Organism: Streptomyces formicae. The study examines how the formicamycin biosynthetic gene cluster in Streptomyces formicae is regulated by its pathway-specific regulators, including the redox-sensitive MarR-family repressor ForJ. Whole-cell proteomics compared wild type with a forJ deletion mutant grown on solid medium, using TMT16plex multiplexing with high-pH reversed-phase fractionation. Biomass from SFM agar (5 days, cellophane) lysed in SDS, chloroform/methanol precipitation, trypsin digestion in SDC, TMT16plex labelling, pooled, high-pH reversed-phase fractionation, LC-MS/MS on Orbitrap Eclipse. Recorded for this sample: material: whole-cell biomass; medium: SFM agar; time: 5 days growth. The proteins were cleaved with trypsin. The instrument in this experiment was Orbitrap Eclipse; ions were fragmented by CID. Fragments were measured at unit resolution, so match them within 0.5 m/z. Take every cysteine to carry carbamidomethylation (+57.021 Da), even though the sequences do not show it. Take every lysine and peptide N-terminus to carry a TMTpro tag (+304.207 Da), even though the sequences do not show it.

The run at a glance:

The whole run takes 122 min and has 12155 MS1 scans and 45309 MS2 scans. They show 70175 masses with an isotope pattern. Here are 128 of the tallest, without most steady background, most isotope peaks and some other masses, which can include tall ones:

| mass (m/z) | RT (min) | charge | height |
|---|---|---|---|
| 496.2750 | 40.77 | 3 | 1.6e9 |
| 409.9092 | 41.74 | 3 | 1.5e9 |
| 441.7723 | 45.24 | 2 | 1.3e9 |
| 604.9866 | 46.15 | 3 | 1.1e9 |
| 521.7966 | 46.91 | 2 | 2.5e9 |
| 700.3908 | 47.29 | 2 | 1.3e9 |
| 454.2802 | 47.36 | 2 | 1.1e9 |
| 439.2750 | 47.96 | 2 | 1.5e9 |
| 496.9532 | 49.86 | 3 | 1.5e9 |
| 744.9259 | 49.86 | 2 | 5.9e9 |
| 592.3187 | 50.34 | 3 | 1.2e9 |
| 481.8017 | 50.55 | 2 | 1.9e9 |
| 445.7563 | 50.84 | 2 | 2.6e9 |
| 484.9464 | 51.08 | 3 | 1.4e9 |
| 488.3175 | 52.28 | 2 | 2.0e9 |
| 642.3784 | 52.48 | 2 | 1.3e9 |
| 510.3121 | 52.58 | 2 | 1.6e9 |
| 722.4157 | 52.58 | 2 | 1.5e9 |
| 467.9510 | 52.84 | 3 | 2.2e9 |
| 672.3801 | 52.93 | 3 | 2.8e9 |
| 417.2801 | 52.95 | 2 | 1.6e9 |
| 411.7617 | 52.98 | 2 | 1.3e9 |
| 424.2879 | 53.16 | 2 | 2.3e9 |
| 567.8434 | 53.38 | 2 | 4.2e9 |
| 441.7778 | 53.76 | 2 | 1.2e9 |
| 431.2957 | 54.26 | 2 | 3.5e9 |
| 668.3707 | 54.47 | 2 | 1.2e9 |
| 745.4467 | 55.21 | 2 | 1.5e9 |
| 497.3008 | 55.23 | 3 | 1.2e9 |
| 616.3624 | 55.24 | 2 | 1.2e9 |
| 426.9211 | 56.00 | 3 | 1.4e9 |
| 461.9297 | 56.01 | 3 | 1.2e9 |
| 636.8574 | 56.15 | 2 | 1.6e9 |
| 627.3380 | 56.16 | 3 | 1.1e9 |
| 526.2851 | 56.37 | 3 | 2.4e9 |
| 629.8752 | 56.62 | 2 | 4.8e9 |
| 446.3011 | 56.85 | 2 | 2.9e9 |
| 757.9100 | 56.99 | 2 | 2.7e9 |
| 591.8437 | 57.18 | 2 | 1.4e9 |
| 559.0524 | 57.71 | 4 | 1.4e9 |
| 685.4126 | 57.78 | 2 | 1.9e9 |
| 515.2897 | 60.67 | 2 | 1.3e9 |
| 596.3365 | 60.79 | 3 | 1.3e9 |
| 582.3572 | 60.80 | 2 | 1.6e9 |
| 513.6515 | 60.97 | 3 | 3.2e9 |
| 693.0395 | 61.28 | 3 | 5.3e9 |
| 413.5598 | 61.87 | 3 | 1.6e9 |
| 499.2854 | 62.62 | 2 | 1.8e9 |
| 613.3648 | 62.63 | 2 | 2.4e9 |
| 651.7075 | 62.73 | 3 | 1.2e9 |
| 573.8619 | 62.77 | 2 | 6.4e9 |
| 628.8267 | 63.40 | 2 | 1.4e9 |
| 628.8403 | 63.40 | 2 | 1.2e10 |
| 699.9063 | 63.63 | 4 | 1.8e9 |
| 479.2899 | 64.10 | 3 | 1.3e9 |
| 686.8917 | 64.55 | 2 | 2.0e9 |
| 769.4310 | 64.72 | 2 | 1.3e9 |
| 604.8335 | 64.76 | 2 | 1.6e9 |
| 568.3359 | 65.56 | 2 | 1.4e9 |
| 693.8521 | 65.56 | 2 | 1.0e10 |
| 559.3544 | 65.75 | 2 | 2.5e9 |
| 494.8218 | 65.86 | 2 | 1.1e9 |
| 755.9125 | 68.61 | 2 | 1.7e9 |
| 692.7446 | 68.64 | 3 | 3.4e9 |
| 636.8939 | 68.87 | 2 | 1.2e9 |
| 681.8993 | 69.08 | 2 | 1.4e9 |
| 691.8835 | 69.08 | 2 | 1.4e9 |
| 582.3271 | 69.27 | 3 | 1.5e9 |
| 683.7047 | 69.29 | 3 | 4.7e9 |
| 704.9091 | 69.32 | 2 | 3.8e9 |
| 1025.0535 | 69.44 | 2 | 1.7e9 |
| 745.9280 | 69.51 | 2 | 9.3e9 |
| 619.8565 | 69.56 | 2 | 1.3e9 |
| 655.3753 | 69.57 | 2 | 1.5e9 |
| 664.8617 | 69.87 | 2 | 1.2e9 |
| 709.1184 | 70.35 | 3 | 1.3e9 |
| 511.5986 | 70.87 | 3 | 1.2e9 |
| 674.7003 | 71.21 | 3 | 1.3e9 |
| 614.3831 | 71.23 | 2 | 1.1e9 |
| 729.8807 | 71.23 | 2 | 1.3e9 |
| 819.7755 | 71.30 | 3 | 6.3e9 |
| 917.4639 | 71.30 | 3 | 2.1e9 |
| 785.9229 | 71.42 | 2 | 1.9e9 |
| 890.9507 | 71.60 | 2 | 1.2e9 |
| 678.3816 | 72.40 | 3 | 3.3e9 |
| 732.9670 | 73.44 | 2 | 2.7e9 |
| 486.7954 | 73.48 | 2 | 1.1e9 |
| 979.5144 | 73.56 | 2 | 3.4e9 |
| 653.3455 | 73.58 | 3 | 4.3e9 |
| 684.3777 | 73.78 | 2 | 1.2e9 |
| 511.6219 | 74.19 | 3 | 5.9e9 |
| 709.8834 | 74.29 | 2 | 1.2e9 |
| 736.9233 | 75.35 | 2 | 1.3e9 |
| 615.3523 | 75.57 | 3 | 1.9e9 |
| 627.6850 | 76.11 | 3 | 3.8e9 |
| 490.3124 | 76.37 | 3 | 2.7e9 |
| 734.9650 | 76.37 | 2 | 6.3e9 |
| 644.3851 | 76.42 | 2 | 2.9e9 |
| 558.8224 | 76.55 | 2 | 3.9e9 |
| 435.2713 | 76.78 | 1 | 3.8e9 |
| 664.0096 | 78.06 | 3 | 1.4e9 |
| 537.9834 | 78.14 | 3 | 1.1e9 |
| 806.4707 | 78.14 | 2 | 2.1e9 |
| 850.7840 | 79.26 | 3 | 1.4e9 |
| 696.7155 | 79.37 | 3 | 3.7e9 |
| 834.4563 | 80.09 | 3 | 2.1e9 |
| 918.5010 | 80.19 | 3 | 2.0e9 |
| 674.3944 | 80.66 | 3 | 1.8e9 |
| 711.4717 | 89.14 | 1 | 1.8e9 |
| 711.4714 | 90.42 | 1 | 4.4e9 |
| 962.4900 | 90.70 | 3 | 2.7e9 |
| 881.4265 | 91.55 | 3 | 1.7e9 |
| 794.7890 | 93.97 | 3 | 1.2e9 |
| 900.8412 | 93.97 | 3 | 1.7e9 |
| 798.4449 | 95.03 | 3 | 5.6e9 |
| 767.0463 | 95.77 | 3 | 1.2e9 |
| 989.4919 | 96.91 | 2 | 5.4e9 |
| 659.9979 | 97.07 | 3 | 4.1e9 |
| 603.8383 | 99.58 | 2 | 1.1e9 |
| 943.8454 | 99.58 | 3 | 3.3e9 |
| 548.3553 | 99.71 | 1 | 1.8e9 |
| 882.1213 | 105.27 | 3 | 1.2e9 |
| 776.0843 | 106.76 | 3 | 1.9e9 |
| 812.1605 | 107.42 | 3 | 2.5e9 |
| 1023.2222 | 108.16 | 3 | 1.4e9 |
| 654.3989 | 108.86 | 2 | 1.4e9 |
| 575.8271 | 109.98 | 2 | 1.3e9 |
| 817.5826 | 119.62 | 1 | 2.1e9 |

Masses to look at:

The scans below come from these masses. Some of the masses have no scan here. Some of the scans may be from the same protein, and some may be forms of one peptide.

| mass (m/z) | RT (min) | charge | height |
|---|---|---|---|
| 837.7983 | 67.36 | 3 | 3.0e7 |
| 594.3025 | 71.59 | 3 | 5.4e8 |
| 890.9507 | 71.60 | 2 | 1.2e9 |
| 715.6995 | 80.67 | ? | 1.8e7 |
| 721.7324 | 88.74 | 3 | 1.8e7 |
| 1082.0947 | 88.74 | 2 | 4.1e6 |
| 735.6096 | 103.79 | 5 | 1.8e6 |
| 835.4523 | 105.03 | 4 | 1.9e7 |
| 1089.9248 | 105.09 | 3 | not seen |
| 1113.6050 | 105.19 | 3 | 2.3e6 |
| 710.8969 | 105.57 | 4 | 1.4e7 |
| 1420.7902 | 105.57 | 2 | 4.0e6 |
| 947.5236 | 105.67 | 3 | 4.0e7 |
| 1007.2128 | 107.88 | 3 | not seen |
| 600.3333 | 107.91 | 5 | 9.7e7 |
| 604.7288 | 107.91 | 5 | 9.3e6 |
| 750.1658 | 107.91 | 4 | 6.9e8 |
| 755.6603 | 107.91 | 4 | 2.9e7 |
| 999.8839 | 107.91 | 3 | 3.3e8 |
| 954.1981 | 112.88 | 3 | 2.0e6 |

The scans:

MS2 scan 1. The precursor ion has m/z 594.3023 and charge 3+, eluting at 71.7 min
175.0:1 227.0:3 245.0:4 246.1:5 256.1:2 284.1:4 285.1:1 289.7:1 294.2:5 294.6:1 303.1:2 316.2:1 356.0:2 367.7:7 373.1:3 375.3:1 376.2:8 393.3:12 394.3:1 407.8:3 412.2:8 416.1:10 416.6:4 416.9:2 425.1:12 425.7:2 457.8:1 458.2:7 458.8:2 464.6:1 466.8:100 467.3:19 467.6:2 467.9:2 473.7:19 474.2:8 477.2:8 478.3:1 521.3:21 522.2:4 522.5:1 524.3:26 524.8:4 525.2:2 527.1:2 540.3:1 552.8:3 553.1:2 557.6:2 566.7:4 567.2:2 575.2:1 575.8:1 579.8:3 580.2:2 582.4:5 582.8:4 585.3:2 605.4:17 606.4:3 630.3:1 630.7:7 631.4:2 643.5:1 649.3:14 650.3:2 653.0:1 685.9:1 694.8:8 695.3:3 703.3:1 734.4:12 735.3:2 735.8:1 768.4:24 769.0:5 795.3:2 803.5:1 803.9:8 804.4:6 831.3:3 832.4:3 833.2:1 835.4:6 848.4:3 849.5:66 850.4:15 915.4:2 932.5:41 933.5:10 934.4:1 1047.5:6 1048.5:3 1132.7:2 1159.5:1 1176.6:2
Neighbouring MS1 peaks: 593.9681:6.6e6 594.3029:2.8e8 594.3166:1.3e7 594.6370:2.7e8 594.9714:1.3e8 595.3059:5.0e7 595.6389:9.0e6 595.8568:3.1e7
Candidates, best first:
- ATQEDPWQQFAR (confidence 99%)
Source protein: Small ribosomal subunit protein bS1 (KY5_1952c, A0A291Q595)
Interpreted peaks: 393.3 y3, 394.3 y3 isotope, 425.1 b5²⁺, 466.8 y7²⁺, 473.7 b6²⁺, 521.3 y4, 522.2 y4 isotope, 524.3 y8²⁺, 605.4 b3, 606.4 b3 isotope, 649.3 y5, 650.3 y5 isotope, 734.4 b4, 735.3 b4 isotope, 768.4 b10²⁺, 803.9 b11²⁺, 835.4 y6, 849.5 b5, 850.4 b5 isotope, 932.5 y7, 933.5 y7 isotope, 1047.5 y8, 1048.5 y8 isotope, 1132.7 b7

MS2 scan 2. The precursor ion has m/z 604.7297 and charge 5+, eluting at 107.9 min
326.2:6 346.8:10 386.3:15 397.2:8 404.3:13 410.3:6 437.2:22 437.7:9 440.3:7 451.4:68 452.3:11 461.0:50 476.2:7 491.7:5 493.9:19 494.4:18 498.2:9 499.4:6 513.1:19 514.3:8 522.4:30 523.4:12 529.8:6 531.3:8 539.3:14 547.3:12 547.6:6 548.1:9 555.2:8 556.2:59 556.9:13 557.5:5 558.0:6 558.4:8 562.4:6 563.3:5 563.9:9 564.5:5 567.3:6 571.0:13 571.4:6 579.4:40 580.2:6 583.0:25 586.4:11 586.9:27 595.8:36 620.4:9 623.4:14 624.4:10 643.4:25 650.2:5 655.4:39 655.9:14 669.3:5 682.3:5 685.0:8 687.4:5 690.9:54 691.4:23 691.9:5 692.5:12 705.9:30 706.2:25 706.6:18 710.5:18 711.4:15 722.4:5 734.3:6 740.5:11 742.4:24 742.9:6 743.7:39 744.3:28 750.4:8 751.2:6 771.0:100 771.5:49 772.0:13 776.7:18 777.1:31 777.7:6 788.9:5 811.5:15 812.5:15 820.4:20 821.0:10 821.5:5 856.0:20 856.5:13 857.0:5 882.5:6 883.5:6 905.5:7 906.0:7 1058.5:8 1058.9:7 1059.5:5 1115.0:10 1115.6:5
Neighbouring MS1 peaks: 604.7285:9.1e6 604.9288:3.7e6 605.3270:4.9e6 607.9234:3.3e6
Candidates, best first:
- HDVDPNEVVAVGDEIEALVLQK, carrying a sodium ion in place of a proton (+21.982 Da) at an undetermined site (confidence 90%)
Source protein: Small ribosomal subunit protein bS1 (KY5_1952c, A0A291Q595)
Interpreted peaks: 346.8 y3²⁺, 386.3 b4²⁺, 451.4 y1, 452.3 y1 isotope, 539.3 b2-H2O, 556.2 b7²⁺, 562.4 y2-NH3, 563.9 y7²⁺, 579.4 y2, 580.2 y2 isotope, 620.4 y8²⁺, 655.4 b9²⁺, 690.9 b10²⁺, 740.5 b11²⁺, 771.0 y11²⁺, 820.4 y12²⁺, 856.0 y13²⁺, 905.5 y14²⁺, 1058.5 b17²⁺, 1115.0 b18²⁺

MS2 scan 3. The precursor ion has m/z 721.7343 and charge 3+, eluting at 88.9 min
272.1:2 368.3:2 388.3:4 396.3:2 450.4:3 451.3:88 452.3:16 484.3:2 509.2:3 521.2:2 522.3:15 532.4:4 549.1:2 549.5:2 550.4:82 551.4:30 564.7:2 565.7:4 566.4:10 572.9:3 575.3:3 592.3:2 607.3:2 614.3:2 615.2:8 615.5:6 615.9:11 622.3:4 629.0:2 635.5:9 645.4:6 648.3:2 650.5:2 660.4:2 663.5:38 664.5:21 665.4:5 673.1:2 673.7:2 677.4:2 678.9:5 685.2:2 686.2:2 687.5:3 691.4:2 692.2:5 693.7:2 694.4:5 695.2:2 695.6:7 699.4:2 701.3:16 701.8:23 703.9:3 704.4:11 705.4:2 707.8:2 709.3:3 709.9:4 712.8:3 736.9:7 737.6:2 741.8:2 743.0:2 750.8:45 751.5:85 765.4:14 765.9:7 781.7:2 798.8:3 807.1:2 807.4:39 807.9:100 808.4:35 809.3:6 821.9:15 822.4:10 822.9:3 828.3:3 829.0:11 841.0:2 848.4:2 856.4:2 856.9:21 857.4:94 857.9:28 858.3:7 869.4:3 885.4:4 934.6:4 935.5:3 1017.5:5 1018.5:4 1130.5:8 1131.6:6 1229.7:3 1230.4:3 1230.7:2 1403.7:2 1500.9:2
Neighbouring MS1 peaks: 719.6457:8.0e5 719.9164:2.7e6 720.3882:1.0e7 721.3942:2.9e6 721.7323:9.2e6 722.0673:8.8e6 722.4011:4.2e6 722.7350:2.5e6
Candidates, best first:
- YFN[+0.9840]DGDIVDGVIVK (confidence 90%)
Source protein: Small ribosomal subunit protein bS1 (KY5_1952c, A0A291Q595)
Interpreted peaks: 451.3 y1, 452.3 y1 isotope, 532.4 y2-H2O, 550.4 y2, 551.4 y2 isotope, 663.5 y3, 664.5 y3 isotope, 701.8 b10²⁺, 750.8 b11²⁺, 807.4 b12²⁺, 857.4 b13²⁺, 885.4 b5-NH3, 934.6 y6, 935.5 y6 isotope, 1017.5 b6, 1018.5 b6 isotope, 1130.5 b7, 1131.6 b7 isotope, 1229.7 b8, 1500.9 b11

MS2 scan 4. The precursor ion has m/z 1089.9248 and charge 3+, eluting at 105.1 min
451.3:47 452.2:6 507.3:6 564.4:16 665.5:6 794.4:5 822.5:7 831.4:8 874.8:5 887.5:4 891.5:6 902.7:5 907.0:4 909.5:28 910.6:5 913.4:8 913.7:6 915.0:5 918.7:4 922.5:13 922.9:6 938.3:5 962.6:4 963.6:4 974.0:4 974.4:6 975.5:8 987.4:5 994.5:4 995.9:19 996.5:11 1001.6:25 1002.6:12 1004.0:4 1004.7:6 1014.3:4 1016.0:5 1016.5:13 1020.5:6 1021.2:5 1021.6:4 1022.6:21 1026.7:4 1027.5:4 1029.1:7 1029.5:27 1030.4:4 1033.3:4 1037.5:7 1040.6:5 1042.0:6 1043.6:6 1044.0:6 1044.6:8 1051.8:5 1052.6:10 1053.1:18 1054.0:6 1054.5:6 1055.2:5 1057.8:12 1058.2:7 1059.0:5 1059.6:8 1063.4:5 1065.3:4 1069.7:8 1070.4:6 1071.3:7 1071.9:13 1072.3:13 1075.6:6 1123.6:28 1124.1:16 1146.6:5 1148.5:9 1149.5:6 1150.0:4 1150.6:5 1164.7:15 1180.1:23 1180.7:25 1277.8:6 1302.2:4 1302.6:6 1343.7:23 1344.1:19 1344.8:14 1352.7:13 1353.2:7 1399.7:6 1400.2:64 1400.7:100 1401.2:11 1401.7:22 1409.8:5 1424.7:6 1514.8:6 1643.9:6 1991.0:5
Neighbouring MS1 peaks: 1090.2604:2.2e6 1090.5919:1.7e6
Candidates, best first:
- TTPQVAVNDIGNEEAFLAAIDETIK (confidence 99%)
Source protein: Small ribosomal subunit protein bS1 (KY5_1952c, A0A291Q595)
Interpreted peaks: 451.3 y1, 452.2 y1 isotope, 507.3 b2, 564.4 y2, 665.5 y3, 794.4 y4, 822.5 b13²⁺, 831.4 b5, 891.5 y5-H2O, 909.5 y5, 910.6 y5 isotope, 913.4 b15-H2O²⁺, 922.5 b15²⁺, 995.9 b16²⁺, 1001.6 b7, 1002.6 b7 isotope, 1004.7 y6-H2O, 1022.6 y6, 1043.6 b17-H2O²⁺, 1052.6 b17²⁺, 1075.6 y7-H2O, 1123.6 b19²⁺, 1146.6 y8-H2O, 1164.7 y8, 1180.1 b20²⁺, 1277.8 y9, 1302.2 b22²⁺, 1343.7 b10 or b23-H2O²⁺, 1352.7 b23²⁺, 1400.2 b24-H2O²⁺, 1400.7 b11, 1514.8 b12, 1643.9 b13, 1991.0 b16

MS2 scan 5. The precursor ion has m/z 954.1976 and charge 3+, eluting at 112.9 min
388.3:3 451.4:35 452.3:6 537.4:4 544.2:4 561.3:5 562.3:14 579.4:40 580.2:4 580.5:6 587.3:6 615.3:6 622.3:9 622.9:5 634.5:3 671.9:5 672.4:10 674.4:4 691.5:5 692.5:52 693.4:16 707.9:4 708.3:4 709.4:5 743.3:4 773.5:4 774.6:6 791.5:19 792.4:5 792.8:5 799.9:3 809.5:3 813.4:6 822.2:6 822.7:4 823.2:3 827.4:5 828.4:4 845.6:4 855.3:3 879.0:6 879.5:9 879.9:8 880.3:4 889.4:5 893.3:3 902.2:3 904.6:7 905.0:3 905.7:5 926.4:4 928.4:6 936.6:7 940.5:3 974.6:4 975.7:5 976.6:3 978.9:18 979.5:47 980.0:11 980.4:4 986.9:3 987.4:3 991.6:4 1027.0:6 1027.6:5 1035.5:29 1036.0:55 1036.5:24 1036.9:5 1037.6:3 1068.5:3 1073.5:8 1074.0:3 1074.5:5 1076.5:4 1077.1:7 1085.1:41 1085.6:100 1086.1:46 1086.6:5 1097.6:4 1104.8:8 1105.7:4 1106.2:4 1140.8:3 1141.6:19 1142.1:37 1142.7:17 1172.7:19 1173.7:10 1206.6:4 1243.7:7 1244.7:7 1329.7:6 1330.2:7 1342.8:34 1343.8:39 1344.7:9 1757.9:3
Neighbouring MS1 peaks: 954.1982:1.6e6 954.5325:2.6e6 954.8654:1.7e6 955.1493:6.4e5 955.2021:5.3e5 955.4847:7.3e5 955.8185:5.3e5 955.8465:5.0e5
Against scan 2, the neutral mass is about 159.04 Da lighter. The peaks in common include that scan's y1 and y2. Shifted by that mass, divided by the ion's charge: that scan's b18²⁺ to 1035.5 (b17²⁺ here).
Candidates, best first:
- DVDPNEVVAVGDEIEALVLQK (confidence 99%)
Source protein: Small ribosomal subunit protein bS1 (KY5_1952c, A0A291Q595)
Interpreted peaks: 451.4 y1, 452.3 y1 isotope, 562.3 y2-NH3, 579.4 y2, 622.3 b9²⁺, 671.9 b10²⁺, 692.5 y3, 693.4 y3 isotope, 773.5 y4-H2O, 774.6 y4-NH3, 791.5 y4, 792.4 y4 isotope, 809.5 y12²⁺, 827.4 b5-H2O, 879.0 b14²⁺, 904.6 y5, 974.6 b6, 975.7 y6, 976.6 y6 isotope, 979.5 b16²⁺, 1035.5 b17²⁺, 1073.5 b7, 1085.6 b18²⁺, 1104.8 y7, 1105.7 y7 isotope, 1141.6 b19²⁺, 1172.7 b8, 1173.7 b8 isotope, 1243.7 b9, 1244.7 b9 isotope, 1342.8 b10

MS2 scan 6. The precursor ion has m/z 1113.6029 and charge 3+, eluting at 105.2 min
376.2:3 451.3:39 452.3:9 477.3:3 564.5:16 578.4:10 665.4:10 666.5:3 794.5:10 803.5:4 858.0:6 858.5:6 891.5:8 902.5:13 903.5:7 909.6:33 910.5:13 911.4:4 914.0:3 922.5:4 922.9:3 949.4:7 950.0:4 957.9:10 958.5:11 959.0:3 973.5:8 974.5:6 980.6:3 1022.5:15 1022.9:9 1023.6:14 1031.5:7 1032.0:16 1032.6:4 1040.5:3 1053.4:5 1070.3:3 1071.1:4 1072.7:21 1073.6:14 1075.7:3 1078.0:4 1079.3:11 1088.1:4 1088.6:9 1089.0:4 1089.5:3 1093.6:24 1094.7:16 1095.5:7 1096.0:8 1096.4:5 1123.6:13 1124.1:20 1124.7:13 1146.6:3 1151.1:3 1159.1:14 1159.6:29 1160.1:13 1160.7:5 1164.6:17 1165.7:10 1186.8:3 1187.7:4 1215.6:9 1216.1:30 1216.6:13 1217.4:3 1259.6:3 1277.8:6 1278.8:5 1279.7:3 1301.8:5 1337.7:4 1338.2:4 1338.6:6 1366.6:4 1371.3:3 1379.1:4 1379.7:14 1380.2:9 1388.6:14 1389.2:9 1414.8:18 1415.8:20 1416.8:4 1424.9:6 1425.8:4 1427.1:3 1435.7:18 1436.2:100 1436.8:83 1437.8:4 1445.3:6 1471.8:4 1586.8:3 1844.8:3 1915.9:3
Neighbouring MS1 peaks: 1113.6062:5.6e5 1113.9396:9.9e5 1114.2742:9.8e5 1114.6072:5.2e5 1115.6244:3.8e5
Relative to scan 4, the neutral mass is about 71.03 Da heavier. Recurring here: that scan's y1, y2, y3, y4, y5, y8 and y9. Shifted by that mass, divided by the ion's charge: that scan's b2 to 578.4 (b3 here), b5 to 902.5 (b6 here), b7 to 1072.7 (b8 here), b11 to 1471.8 (b12 here), b13²⁺ to 858.0 (b14²⁺ here).
Candidates, best first:
- ATTPQVAVNDIGNEEAFLAAIDETIK (confidence 99%)
Source protein: Small ribosomal subunit protein bS1 (KY5_1952c, A0A291Q595)
Interpreted peaks: 376.2 b1, 451.3 y1, 452.3 y1 isotope, 477.3 b2, 564.5 y2, 578.4 b3, 665.4 y3, 666.5 y3 isotope, 794.5 y4, 803.5 b5, 858.0 b14²⁺, 891.5 y5-H2O, 902.5 b6, 903.5 b6 isotope, 909.6 y5, 910.5 y5 isotope, 922.5 b15²⁺, 957.9 b16²⁺, 973.5 b7, 974.5 b7 isotope, 1022.5 y6 or b17-H2O²⁺, 1031.5 b17²⁺, 1072.7 b8, 1073.6 b8 isotope, 1075.7 y7-H2O, 1088.1 b18²⁺, 1093.6 y7, 1094.7 y7 isotope, 1124.1 b19²⁺, 1146.6 y8-H2O, 1159.6 b20²⁺, 1164.6 y8, 1165.7 y8 isotope, 1186.8 b9, 1215.6 b21²⁺, 1277.8 y9, 1278.8 y9 isotope, 1301.8 b10, 1337.7 b23²⁺, 1379.1 b24-H2O²⁺, 1388.6 b24²⁺, 1414.8 b11, 1424.9 y10, 1425.8 y10 isotope, 1436.2 b25-H2O²⁺, 1471.8 b12

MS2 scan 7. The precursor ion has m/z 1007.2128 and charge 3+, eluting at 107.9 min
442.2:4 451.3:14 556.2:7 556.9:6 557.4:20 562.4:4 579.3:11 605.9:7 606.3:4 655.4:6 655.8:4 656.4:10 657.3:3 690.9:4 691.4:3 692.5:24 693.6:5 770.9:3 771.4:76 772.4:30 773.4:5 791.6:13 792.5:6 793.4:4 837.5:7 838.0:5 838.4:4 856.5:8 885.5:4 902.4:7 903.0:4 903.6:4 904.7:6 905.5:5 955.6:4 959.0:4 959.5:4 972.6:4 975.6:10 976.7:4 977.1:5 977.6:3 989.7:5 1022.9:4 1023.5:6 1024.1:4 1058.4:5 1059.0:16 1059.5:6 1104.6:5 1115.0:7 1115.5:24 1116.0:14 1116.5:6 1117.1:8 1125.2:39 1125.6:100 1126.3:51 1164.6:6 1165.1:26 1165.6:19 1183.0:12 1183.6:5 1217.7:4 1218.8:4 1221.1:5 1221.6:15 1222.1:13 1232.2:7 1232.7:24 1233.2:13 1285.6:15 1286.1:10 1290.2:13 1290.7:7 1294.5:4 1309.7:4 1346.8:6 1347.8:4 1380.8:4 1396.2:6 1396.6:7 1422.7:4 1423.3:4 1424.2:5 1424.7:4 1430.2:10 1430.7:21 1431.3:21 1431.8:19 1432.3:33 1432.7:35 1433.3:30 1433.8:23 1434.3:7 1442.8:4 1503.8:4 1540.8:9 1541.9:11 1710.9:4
Same neutral mass as scan 2, at another charge and at about the same time. A modification may sit on another residue here, which would move the fragments between the two sites. Shared peaks include scan 2's b18²⁺, y1 and y2.
Candidates, best first:
- HDVDPNEVVAVGDEIEALVLQK plus a sodium ion in place of a proton (+21.982 Da), site not determined (confidence 90%)
Source protein: Small ribosomal subunit protein bS1 (KY5_1952c, A0A291Q595)
Interpreted peaks: 442.2 b1, 451.3 y1, 557.4 b2, 562.4 y2-NH3, 579.3 y2, 656.4 b3, 657.3 b3 isotope, 692.5 y3, 693.6 y3 isotope, 791.6 y4, 792.5 y4 isotope, 837.5 b13²⁺, 904.7 y5, 975.6 y6, 976.7 y6 isotope, 1059.0 b17²⁺, 1104.6 y7, 1115.5 b18²⁺, 1125.2 y18²⁺, 1165.1 b19²⁺, 1183.0 y19²⁺, 1217.7 y8, 1232.2 y20²⁺, 1285.6 b21²⁺, 1290.2 y21²⁺, 1309.7 b9, 1346.8 y9, 1347.8 y9 isotope, 1380.8 b10, 1540.8 y11, 1710.9 y13

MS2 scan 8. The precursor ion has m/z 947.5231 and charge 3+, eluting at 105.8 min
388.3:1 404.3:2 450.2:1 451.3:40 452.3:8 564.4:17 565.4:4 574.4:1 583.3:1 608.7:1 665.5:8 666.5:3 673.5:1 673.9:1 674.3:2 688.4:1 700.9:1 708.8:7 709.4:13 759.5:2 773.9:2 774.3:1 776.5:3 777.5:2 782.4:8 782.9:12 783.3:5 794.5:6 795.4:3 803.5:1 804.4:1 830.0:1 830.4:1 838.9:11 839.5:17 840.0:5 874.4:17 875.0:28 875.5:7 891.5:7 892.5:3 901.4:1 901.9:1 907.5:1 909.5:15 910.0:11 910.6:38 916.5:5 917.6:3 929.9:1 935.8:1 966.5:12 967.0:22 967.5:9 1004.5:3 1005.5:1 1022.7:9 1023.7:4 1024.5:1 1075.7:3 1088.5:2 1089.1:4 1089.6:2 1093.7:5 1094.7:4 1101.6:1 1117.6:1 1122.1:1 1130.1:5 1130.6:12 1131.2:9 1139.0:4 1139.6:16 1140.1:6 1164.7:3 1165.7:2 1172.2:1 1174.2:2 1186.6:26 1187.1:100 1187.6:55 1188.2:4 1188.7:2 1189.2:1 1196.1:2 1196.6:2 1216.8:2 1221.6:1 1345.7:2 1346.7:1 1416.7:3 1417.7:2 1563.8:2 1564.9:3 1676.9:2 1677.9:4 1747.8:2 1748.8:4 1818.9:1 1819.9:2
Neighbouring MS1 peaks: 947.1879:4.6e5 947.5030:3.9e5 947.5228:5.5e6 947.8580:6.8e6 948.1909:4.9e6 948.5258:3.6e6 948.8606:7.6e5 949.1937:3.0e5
Against scan 4, the neutral mass is about 427.21 Da lighter. Recurring here: that scan's y1, y2, y3, y4, y5, y6 and y8. Shifted by that mass, divided by the ion's charge: that scan's b5 to 404.3 (b1 here), b15²⁺ to 708.8 (b11²⁺ here), b16 to 1563.8 (b12 here), b17²⁺ to 838.9 (b13²⁺ here), b19²⁺ to 910.0 (b15²⁺ here).
Candidates, best first:
- VAVNDIGNEEAFLAAIDETIK (confidence 99%)
Source protein: Small ribosomal subunit protein bS1 (KY5_1952c, A0A291Q595)
Interpreted peaks: 404.3 b1, 451.3 y1, 452.3 y1 isotope, 564.4 y2, 565.4 y2 isotope, 665.5 y3, 666.5 y3 isotope, 708.8 b11²⁺, 776.5 y4-H2O, 777.5 y4-H2O isotope, 782.9 b12²⁺, 794.5 y4, 795.4 y4 isotope, 838.9 b13²⁺, 874.4 b14²⁺, 891.5 y5-H2O, 909.5 y5, 910.0 b15²⁺, 916.5 b6, 917.6 b6 isotope, 967.0 b16²⁺, 1004.5 y6-H2O, 1005.5 y6-H2O isotope, 1022.7 y6, 1023.7 y6 isotope, 1075.7 y7-H2O, 1088.5 b18²⁺, 1093.7 y7, 1094.7 y7 isotope, 1130.6 b19-H2O²⁺ or b19-NH3²⁺, 1139.6 b19²⁺, 1164.7 y8, 1165.7 y8 isotope, 1186.6 b20-H2O²⁺, 1345.7 b10, 1346.7 b10 isotope, 1416.7 b11, 1417.7 b11 isotope, 1563.8 b12, 1564.9 b12 isotope, 1676.9 b13, 1747.8 b14

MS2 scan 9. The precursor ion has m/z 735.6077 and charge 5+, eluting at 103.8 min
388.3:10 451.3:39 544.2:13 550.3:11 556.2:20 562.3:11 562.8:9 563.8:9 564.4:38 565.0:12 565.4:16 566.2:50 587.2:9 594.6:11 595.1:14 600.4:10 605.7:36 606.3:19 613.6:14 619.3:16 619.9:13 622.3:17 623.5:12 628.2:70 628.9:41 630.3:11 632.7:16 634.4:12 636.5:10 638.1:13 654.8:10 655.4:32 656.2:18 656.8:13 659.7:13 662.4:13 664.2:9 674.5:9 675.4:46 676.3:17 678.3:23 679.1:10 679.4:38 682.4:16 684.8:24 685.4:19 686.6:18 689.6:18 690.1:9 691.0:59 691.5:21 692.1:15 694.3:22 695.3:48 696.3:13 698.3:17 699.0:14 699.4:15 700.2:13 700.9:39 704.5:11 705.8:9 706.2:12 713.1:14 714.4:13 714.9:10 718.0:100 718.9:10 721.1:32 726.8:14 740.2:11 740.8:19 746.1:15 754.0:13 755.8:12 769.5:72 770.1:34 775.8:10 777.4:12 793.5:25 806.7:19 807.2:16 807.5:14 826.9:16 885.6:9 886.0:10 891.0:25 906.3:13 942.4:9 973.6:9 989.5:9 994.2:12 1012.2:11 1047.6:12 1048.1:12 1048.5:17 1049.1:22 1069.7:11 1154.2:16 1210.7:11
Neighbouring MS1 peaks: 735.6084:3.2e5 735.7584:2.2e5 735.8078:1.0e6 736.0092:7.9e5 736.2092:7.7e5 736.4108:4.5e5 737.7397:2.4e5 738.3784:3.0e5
Against scan 2, the neutral mass is about 654.39 Da heavier. Recurring here: that scan's b9²⁺, b10²⁺ and y1.
Candidates, best first:
- HDVDPNEVVAVGDEIEALVLQKEDK (confidence 99%)
Source protein: Small ribosomal subunit protein bS1 (KY5_1952c, A0A291Q595)
Interpreted peaks: 451.3 y1, 564.4 y4²⁺, 566.2 y2, 605.7 b8²⁺, 628.2 a3, 655.4 b9²⁺, 675.4 y12³⁺, 691.0 b10²⁺, 695.3 y3, 696.3 y3 isotope, 891.0 b14²⁺ or y10²⁺, 1012.2 y12²⁺ or b16²⁺, 1047.6 b17²⁺, 1069.7 y13²⁺

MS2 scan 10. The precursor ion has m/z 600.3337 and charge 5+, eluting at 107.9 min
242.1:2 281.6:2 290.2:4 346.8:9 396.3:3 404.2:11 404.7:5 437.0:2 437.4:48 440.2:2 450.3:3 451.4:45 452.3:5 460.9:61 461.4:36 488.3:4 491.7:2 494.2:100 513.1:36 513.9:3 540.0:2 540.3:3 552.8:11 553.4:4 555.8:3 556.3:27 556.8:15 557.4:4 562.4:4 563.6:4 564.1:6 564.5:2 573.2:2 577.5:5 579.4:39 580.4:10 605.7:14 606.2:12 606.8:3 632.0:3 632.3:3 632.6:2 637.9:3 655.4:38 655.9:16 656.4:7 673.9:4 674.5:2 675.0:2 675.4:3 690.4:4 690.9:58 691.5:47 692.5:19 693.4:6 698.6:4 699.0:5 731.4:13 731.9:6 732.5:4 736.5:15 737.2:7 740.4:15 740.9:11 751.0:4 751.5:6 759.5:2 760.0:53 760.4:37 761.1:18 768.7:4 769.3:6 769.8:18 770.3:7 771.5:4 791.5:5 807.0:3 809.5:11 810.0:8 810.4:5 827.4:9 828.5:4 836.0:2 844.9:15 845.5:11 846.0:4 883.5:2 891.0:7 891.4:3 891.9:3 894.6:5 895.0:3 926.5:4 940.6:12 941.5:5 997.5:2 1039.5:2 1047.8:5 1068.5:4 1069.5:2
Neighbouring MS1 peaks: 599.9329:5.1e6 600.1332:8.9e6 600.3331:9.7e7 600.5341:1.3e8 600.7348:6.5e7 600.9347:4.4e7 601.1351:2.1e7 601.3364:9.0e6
Relative to scan 2, the neutral mass is about 21.98 Da lighter. The peaks in common include scan 2's b7²⁺, b9²⁺, b10²⁺, b11²⁺, y1, y2 and y3²⁺. Shifted by that mass, divided by the ion's charge: that scan's y7²⁺ to 552.8, y11²⁺ to 760.0, y12²⁺ to 809.5, y13²⁺ to 844.9.
Candidates, best first:
- HDVDPNEVVAVGDEIEALVLQK (confidence 99%)
Source protein: Small ribosomal subunit protein bS1 (KY5_1952c, A0A291Q595)
Interpreted peaks: 346.8 y3²⁺, 451.4 y1, 452.3 y1 isotope, 552.8 y7²⁺, 556.3 b7²⁺, 579.4 y2, 580.4 y2 isotope, 605.7 b8²⁺, 655.4 b9²⁺, 690.9 b10²⁺, 731.4 y10²⁺ or b11-H2O²⁺, 740.4 b11²⁺, 760.0 y11²⁺, 791.5 y4, 809.5 y12²⁺, 844.9 y13²⁺

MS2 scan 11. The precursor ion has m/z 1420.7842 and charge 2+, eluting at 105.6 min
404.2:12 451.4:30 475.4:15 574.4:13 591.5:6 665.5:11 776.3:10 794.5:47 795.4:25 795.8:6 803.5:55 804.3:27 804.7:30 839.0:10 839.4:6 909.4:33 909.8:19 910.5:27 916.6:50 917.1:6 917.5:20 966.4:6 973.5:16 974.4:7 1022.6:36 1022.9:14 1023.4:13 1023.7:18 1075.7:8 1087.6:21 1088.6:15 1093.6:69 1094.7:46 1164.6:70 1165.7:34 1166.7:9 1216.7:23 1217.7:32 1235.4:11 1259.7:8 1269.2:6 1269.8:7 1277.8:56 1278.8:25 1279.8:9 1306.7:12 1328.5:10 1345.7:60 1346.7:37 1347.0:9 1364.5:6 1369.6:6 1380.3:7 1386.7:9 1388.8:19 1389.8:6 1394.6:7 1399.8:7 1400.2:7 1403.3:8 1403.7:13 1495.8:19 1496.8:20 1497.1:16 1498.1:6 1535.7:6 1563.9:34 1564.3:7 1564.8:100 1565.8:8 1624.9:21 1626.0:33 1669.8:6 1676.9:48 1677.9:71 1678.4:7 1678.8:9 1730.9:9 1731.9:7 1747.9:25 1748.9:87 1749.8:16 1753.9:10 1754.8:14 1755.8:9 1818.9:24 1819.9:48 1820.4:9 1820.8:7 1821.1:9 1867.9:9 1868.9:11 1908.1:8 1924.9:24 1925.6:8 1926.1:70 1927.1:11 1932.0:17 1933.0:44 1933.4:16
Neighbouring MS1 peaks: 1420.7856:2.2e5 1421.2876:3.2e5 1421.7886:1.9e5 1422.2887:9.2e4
The same neutral mass as scan 8, at another charge and at about the same time. Shared peaks include scan 8's b14, y1, y3, y4, y5, y6, y7 and y8.
Candidates, best first:
- VAVNDIGNEEAFLAAIDETIK (confidence 99%)
Source protein: Small ribosomal subunit protein bS1 (KY5_1952c, A0A291Q595)
Interpreted peaks: 404.2 b1, 451.4 y1, 475.4 b2, 574.4 b3, 665.5 y3, 794.5 y4, 795.4 y4 isotope, 803.5 b5, 909.4 y5, 916.6 b6, 973.5 b7, 974.4 b7 isotope, 1022.6 y6, 1075.7 y7-H2O, 1087.6 b8, 1088.6 b8 isotope, 1093.6 y7, 1094.7 y7 isotope, 1164.6 y8, 1165.7 y8 isotope, 1216.7 b9, 1259.7 y9-H2O, 1277.8 y9, 1278.8 y9 isotope, 1345.7 b10, 1346.7 b10 isotope, 1388.8 a11, 1399.8 b11-NH3, 1495.8 y11, 1496.8 y11 isotope, 1535.7 a12, 1563.9 b12, 1624.9 y12, 1676.9 b13, 1730.9 b14-NH3, 1731.9 b14-NH3 isotope, 1747.9 b14, 1753.9 y13, 1818.9 b15, 1867.9 y14, 1868.9 y14 isotope, 1924.9 y15, 1932.0 b16

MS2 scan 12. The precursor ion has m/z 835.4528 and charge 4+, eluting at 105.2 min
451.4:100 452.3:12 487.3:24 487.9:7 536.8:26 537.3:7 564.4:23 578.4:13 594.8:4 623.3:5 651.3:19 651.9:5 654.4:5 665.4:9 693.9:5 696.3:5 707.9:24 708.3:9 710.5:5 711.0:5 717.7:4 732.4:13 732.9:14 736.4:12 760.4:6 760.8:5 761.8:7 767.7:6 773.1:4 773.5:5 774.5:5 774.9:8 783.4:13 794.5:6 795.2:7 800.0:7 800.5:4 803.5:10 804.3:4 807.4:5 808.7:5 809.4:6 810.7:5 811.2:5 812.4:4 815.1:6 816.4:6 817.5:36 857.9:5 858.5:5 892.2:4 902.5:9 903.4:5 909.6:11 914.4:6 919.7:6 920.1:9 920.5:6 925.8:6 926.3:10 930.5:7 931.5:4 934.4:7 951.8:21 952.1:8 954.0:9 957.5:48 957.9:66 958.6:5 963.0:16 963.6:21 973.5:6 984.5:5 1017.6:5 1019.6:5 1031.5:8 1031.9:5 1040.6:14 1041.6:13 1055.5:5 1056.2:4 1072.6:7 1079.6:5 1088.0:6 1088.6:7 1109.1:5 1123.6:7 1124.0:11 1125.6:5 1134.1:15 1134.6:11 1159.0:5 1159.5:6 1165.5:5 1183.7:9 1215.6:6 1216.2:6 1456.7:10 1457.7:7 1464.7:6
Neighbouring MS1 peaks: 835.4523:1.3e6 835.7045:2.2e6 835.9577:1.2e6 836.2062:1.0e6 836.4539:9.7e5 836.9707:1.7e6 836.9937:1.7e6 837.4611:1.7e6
The same neutral mass as scan 6, in a different charge state and at about the same time. Shared peaks include scan 6's b16²⁺, b19²⁺, b21²⁺, y1, y2, y3, y4 and y5.
Candidates, best first:
- ATTPQVAVNDIGNEEAFLAAIDETIK (confidence 99%)
Source protein: Small ribosomal subunit protein bS1 (KY5_1952c, A0A291Q595)
Interpreted peaks: 451.4 y1, 452.3 y1 isotope, 564.4 y2, 578.4 b3, 665.4 y3, 736.4 b12²⁺, 794.5 y4, 803.5 b5, 902.5 b6, 903.4 b6 isotope, 909.6 y5, 954.0 y15-H2O²⁺, 957.9 b16²⁺, 963.0 y15²⁺, 973.5 b7, 1019.6 y16²⁺, 1072.6 b8, 1124.0 b19²⁺, 1134.1 y18²⁺, 1183.7 y19²⁺, 1215.6 b21²⁺

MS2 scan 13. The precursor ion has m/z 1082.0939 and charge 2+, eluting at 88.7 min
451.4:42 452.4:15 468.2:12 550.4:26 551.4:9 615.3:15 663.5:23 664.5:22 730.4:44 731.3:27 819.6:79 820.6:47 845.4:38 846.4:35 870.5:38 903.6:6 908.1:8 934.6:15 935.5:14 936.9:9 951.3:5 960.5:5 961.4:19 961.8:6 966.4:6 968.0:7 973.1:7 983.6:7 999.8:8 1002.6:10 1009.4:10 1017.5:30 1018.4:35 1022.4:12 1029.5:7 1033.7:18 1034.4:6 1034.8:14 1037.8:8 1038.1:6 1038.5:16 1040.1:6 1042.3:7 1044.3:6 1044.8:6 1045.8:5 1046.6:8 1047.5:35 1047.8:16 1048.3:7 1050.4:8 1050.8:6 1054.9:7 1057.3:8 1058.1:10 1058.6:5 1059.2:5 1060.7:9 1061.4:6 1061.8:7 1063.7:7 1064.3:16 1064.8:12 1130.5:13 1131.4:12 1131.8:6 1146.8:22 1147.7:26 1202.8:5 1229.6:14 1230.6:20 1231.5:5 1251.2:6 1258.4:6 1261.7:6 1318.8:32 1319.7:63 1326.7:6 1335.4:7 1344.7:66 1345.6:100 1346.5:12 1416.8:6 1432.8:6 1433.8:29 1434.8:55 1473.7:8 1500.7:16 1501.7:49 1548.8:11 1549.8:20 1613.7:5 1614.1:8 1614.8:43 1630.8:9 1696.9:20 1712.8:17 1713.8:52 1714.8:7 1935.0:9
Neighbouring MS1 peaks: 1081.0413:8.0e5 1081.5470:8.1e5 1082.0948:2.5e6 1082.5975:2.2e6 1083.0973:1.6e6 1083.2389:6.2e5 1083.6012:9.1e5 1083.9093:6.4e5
The same neutral mass as scan 3, in a different charge state and at about the same time. Recurring here: scan 3's b6, b7, b8, b11, y1, y2, y3 and y6.
Candidates, best first:
- YFN[+0.9840]DGDIVDGVIVK (confidence 99%)
Source protein: Small ribosomal subunit protein bS1 (KY5_1952c, A0A291Q595)
Interpreted peaks: 451.4 y1, 452.4 y1 isotope, 468.2 b1, 550.4 y2, 551.4 y2 isotope, 615.3 b2, 663.5 y3, 730.4 b3, 731.3 b3 isotope, 819.6 y5, 820.6 y5 isotope, 845.4 b4, 934.6 y6, 1017.5 b6, 1033.7 y7, 1130.5 b7, 1131.4 b7 isotope, 1146.8 y8, 1229.6 b8, 1261.7 y9, 1318.8 y10, 1326.7 b9-H2O, 1344.7 b9, 1416.8 y11-NH3, 1433.8 y11, 1500.7 b11, 1548.8 y12, 1613.7 b12, 1712.8 b13

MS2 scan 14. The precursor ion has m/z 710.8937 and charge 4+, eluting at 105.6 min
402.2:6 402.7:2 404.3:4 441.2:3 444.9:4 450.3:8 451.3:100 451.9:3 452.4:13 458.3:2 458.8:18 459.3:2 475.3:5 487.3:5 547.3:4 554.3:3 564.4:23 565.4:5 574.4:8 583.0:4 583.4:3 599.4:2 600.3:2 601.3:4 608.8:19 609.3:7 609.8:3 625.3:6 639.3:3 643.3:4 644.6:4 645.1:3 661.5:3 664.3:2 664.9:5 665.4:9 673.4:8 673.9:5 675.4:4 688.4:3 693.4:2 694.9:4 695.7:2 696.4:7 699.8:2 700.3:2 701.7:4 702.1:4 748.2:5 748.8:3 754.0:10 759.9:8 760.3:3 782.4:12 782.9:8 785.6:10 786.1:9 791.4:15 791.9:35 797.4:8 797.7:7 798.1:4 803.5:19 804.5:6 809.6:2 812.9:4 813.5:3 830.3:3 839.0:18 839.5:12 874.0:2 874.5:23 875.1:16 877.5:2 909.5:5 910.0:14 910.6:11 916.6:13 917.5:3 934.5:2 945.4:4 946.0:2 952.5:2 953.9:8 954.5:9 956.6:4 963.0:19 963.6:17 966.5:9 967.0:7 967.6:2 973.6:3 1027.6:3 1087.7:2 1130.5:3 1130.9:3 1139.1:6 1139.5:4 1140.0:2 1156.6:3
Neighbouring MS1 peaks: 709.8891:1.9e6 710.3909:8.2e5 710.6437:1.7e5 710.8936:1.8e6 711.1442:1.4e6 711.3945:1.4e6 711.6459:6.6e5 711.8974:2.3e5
Same neutral mass as scan 8, at another charge and at about the same time. Recurring here: that scan's b13²⁺, b14²⁺, b15²⁺, b16²⁺, y1, y2, y3 and y5.
Candidates, best first:
- VAVNDIGNEEAFLAAIDETIK (confidence 99%)
Source protein: Small ribosomal subunit protein bS1 (KY5_1952c, A0A291Q595)
Interpreted peaks: 404.3 b1, 451.3 y1, 458.8 b6²⁺, 475.3 b2, 564.4 y2, 565.4 y2 isotope, 574.4 b3, 608.8 b9²⁺, 665.4 y3, 688.4 b4, 782.4 b12²⁺, 803.5 b5, 804.5 b5 isotope, 839.0 b13²⁺, 874.5 b14²⁺, 909.5 y5, 910.0 b15²⁺, 916.6 b6, 917.5 b6 isotope, 954.5 y15-NH3²⁺ or y15-H2O²⁺, 963.0 y15²⁺, 966.5 b16²⁺, 973.6 b7, 1087.7 b8

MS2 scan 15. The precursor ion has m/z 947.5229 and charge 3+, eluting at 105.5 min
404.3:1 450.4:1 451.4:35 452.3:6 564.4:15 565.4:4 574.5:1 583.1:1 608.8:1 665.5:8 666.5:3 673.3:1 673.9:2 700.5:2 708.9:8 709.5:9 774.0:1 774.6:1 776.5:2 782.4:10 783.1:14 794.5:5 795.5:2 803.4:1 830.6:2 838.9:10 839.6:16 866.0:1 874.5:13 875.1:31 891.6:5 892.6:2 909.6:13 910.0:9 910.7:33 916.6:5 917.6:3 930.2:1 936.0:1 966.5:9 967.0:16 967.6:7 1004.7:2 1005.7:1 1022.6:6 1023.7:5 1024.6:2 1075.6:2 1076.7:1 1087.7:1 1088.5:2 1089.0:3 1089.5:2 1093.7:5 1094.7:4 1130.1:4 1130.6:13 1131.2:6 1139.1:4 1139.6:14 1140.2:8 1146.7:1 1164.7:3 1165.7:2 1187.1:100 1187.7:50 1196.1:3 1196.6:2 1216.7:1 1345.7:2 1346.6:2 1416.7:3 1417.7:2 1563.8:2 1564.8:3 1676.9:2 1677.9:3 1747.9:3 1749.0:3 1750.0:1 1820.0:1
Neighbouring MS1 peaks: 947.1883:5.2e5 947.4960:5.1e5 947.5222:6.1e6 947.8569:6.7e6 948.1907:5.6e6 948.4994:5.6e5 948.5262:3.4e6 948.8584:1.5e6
The same precursor as scan 8 and at about the same time. Recurring here: scan 8's y1, y2, y3, y4, y5, y6, y7 and y8.
Candidates, best first:
- VAVNDIGNEEAFLAAIDETIK (confidence 99%)
Source protein: Small ribosomal subunit protein bS1 (KY5_1952c, A0A291Q595)
Interpreted peaks: 404.3 b1, 451.4 y1, 452.3 y1 isotope, 564.4 y2, 565.4 y2 isotope, 574.5 b3, 665.5 y3, 666.5 y3 isotope, 708.9 b11²⁺, 782.4 b12²⁺, 794.5 y4, 795.5 y4 isotope, 838.9 b13²⁺, 874.5 b14²⁺, 891.6 y5-H2O, 909.6 y5, 910.0 b15²⁺, 916.6 b6, 917.6 b6 isotope, 966.5 b16²⁺, 1004.7 y6-H2O, 1005.7 y6-H2O isotope, 1022.6 y6, 1023.7 y6 isotope, 1087.7 b8, 1093.7 y7, 1094.7 y7 isotope, 1130.1 b19-H2O²⁺, 1139.1 b19²⁺, 1164.7 y8, 1165.7 y8 isotope, 1187.1 b20-H2O²⁺, 1196.1 b20²⁺, 1216.7 b9, 1345.7 b10, 1346.6 b10 isotope, 1416.7 b11, 1417.7 b11 isotope, 1563.8 b12, 1676.9 b13, 1747.9 b14, 1749.0 b14 isotope

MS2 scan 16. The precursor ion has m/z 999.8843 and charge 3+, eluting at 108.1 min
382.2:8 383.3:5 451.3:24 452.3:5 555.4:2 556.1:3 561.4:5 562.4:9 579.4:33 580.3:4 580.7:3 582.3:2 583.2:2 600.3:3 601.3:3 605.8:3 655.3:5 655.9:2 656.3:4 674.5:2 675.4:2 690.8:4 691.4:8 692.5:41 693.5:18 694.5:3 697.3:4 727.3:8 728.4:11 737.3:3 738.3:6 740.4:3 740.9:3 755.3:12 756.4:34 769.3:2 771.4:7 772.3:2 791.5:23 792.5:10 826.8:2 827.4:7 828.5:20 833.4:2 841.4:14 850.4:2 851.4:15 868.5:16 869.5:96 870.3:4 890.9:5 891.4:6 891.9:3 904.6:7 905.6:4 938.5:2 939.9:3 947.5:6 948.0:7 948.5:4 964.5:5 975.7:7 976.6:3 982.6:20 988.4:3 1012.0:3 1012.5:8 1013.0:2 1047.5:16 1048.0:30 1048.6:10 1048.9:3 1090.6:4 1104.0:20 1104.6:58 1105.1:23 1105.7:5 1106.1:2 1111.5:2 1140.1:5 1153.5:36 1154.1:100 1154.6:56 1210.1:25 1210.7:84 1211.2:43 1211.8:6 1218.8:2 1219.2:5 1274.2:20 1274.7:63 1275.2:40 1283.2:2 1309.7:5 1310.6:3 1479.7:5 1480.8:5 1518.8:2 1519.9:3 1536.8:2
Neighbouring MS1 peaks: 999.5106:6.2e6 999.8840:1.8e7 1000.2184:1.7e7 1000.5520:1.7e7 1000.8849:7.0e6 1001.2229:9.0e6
Same neutral mass as scan 10, in a different charge state and at about the same time. Recurring here: scan 10's b8²⁺, b11²⁺, y1, y2 and y4.
Candidates, best first:
- HDVDPNEVVAVGDEIEALVLQK (confidence 99%)
Source protein: Small ribosomal subunit protein bS1 (KY5_1952c, A0A291Q595)
Interpreted peaks: 451.3 y1, 452.3 y1 isotope, 561.4 y2-H2O, 562.4 y2-NH3, 579.4 y2, 580.3 y2 isotope, 605.8 b8²⁺, 692.5 y3, 693.5 y3 isotope, 740.4 b11²⁺, 771.4 b4, 772.3 b4 isotope, 791.5 y4, 792.5 y4 isotope, 851.4 b5-NH3, 868.5 b5, 904.6 y5, 905.6 y5 isotope, 947.5 b15²⁺, 964.5 b6-H2O, 975.7 y6, 976.6 y6 isotope, 982.6 b6, 1047.5 b17²⁺, 1104.0 b18²⁺, 1105.1 y18-H2O²⁺, 1111.5 b7, 1154.1 b19²⁺, 1210.1 b20²⁺, 1210.7 b8, 1274.2 b21²⁺, 1309.7 b9, 1310.6 b9 isotope, 1479.7 b11, 1480.8 b11 isotope, 1536.8 b12

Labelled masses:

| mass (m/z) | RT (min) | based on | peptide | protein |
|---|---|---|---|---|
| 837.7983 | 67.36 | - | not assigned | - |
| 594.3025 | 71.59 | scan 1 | ATQEDPWQQFAR | Small ribosomal subunit protein bS1 (A0A291Q595) |
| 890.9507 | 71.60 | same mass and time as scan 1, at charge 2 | ATQEDPWQQFAR | Small ribosomal subunit protein bS1 (A0A291Q595) |
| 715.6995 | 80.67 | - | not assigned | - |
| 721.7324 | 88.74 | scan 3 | YFN[+0.9840]DGDIVDGVIVK | Small ribosomal subunit protein bS1 (A0A291Q595) |
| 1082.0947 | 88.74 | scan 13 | YFN[+0.9840]DGDIVDGVIVK | Small ribosomal subunit protein bS1 (A0A291Q595) |
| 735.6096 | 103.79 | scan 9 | HDVDPNEVVAVGDEIEALVLQKEDK | Small ribosomal subunit protein bS1 (A0A291Q595) |
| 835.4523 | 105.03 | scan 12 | ATTPQVAVNDIGNEEAFLAAIDETIK | Small ribosomal subunit protein bS1 (A0A291Q595) |
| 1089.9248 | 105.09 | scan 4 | TTPQVAVNDIGNEEAFLAAIDETIK | Small ribosomal subunit protein bS1 (A0A291Q595) |
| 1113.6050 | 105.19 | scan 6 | ATTPQVAVNDIGNEEAFLAAIDETIK | Small ribosomal subunit protein bS1 (A0A291Q595) |
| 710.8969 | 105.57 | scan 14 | VAVNDIGNEEAFLAAIDETIK | Small ribosomal subunit protein bS1 (A0A291Q595) |
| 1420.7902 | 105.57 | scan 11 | VAVNDIGNEEAFLAAIDETIK | Small ribosomal subunit protein bS1 (A0A291Q595) |
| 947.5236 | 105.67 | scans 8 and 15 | VAVNDIGNEEAFLAAIDETIK | Small ribosomal subunit protein bS1 (A0A291Q595) |
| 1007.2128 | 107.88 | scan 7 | HDVDPNEVVAVGDEIEALVLQK with a sodium ion in place of a proton (+21.982 Da); the site is not settled | Small ribosomal subunit protein bS1 (A0A291Q595) |
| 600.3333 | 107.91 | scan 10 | HDVDPNEVVAVGDEIEALVLQK | Small ribosomal subunit protein bS1 (A0A291Q595) |
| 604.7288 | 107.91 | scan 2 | HDVDPNEVVAVGDEIEALVLQK plus a sodium ion in place of a proton (+21.982 Da), site not determined | Small ribosomal subunit protein bS1 (A0A291Q595) |
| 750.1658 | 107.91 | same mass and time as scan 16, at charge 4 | HDVDPNEVVAVGDEIEALVLQK | Small ribosomal subunit protein bS1 (A0A291Q595) |
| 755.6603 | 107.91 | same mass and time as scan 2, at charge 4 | HDVDPNEVVAVGDEIEALVLQK with a sodium ion in place of a proton (+21.982 Da); the site is not settled | Small ribosomal subunit protein bS1 (A0A291Q595) |
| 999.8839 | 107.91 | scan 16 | HDVDPNEVVAVGDEIEALVLQK | Small ribosomal subunit protein bS1 (A0A291Q595) |
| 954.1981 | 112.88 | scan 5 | DVDPNEVVAVGDEIEALVLQK | Small ribosomal subunit protein bS1 (A0A291Q595) |

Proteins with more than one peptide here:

- Scans 1, 2, 3, 4, 5, 6, 7, 8, 9, 10, 11, 12, 13, 14, 15 and 16: 8 peptides of Small ribosomal subunit protein bS1 (KY5_1952c, A0A291Q595). These scans cover residues 9-48, 75-99 and 281-292 of its 503 residues.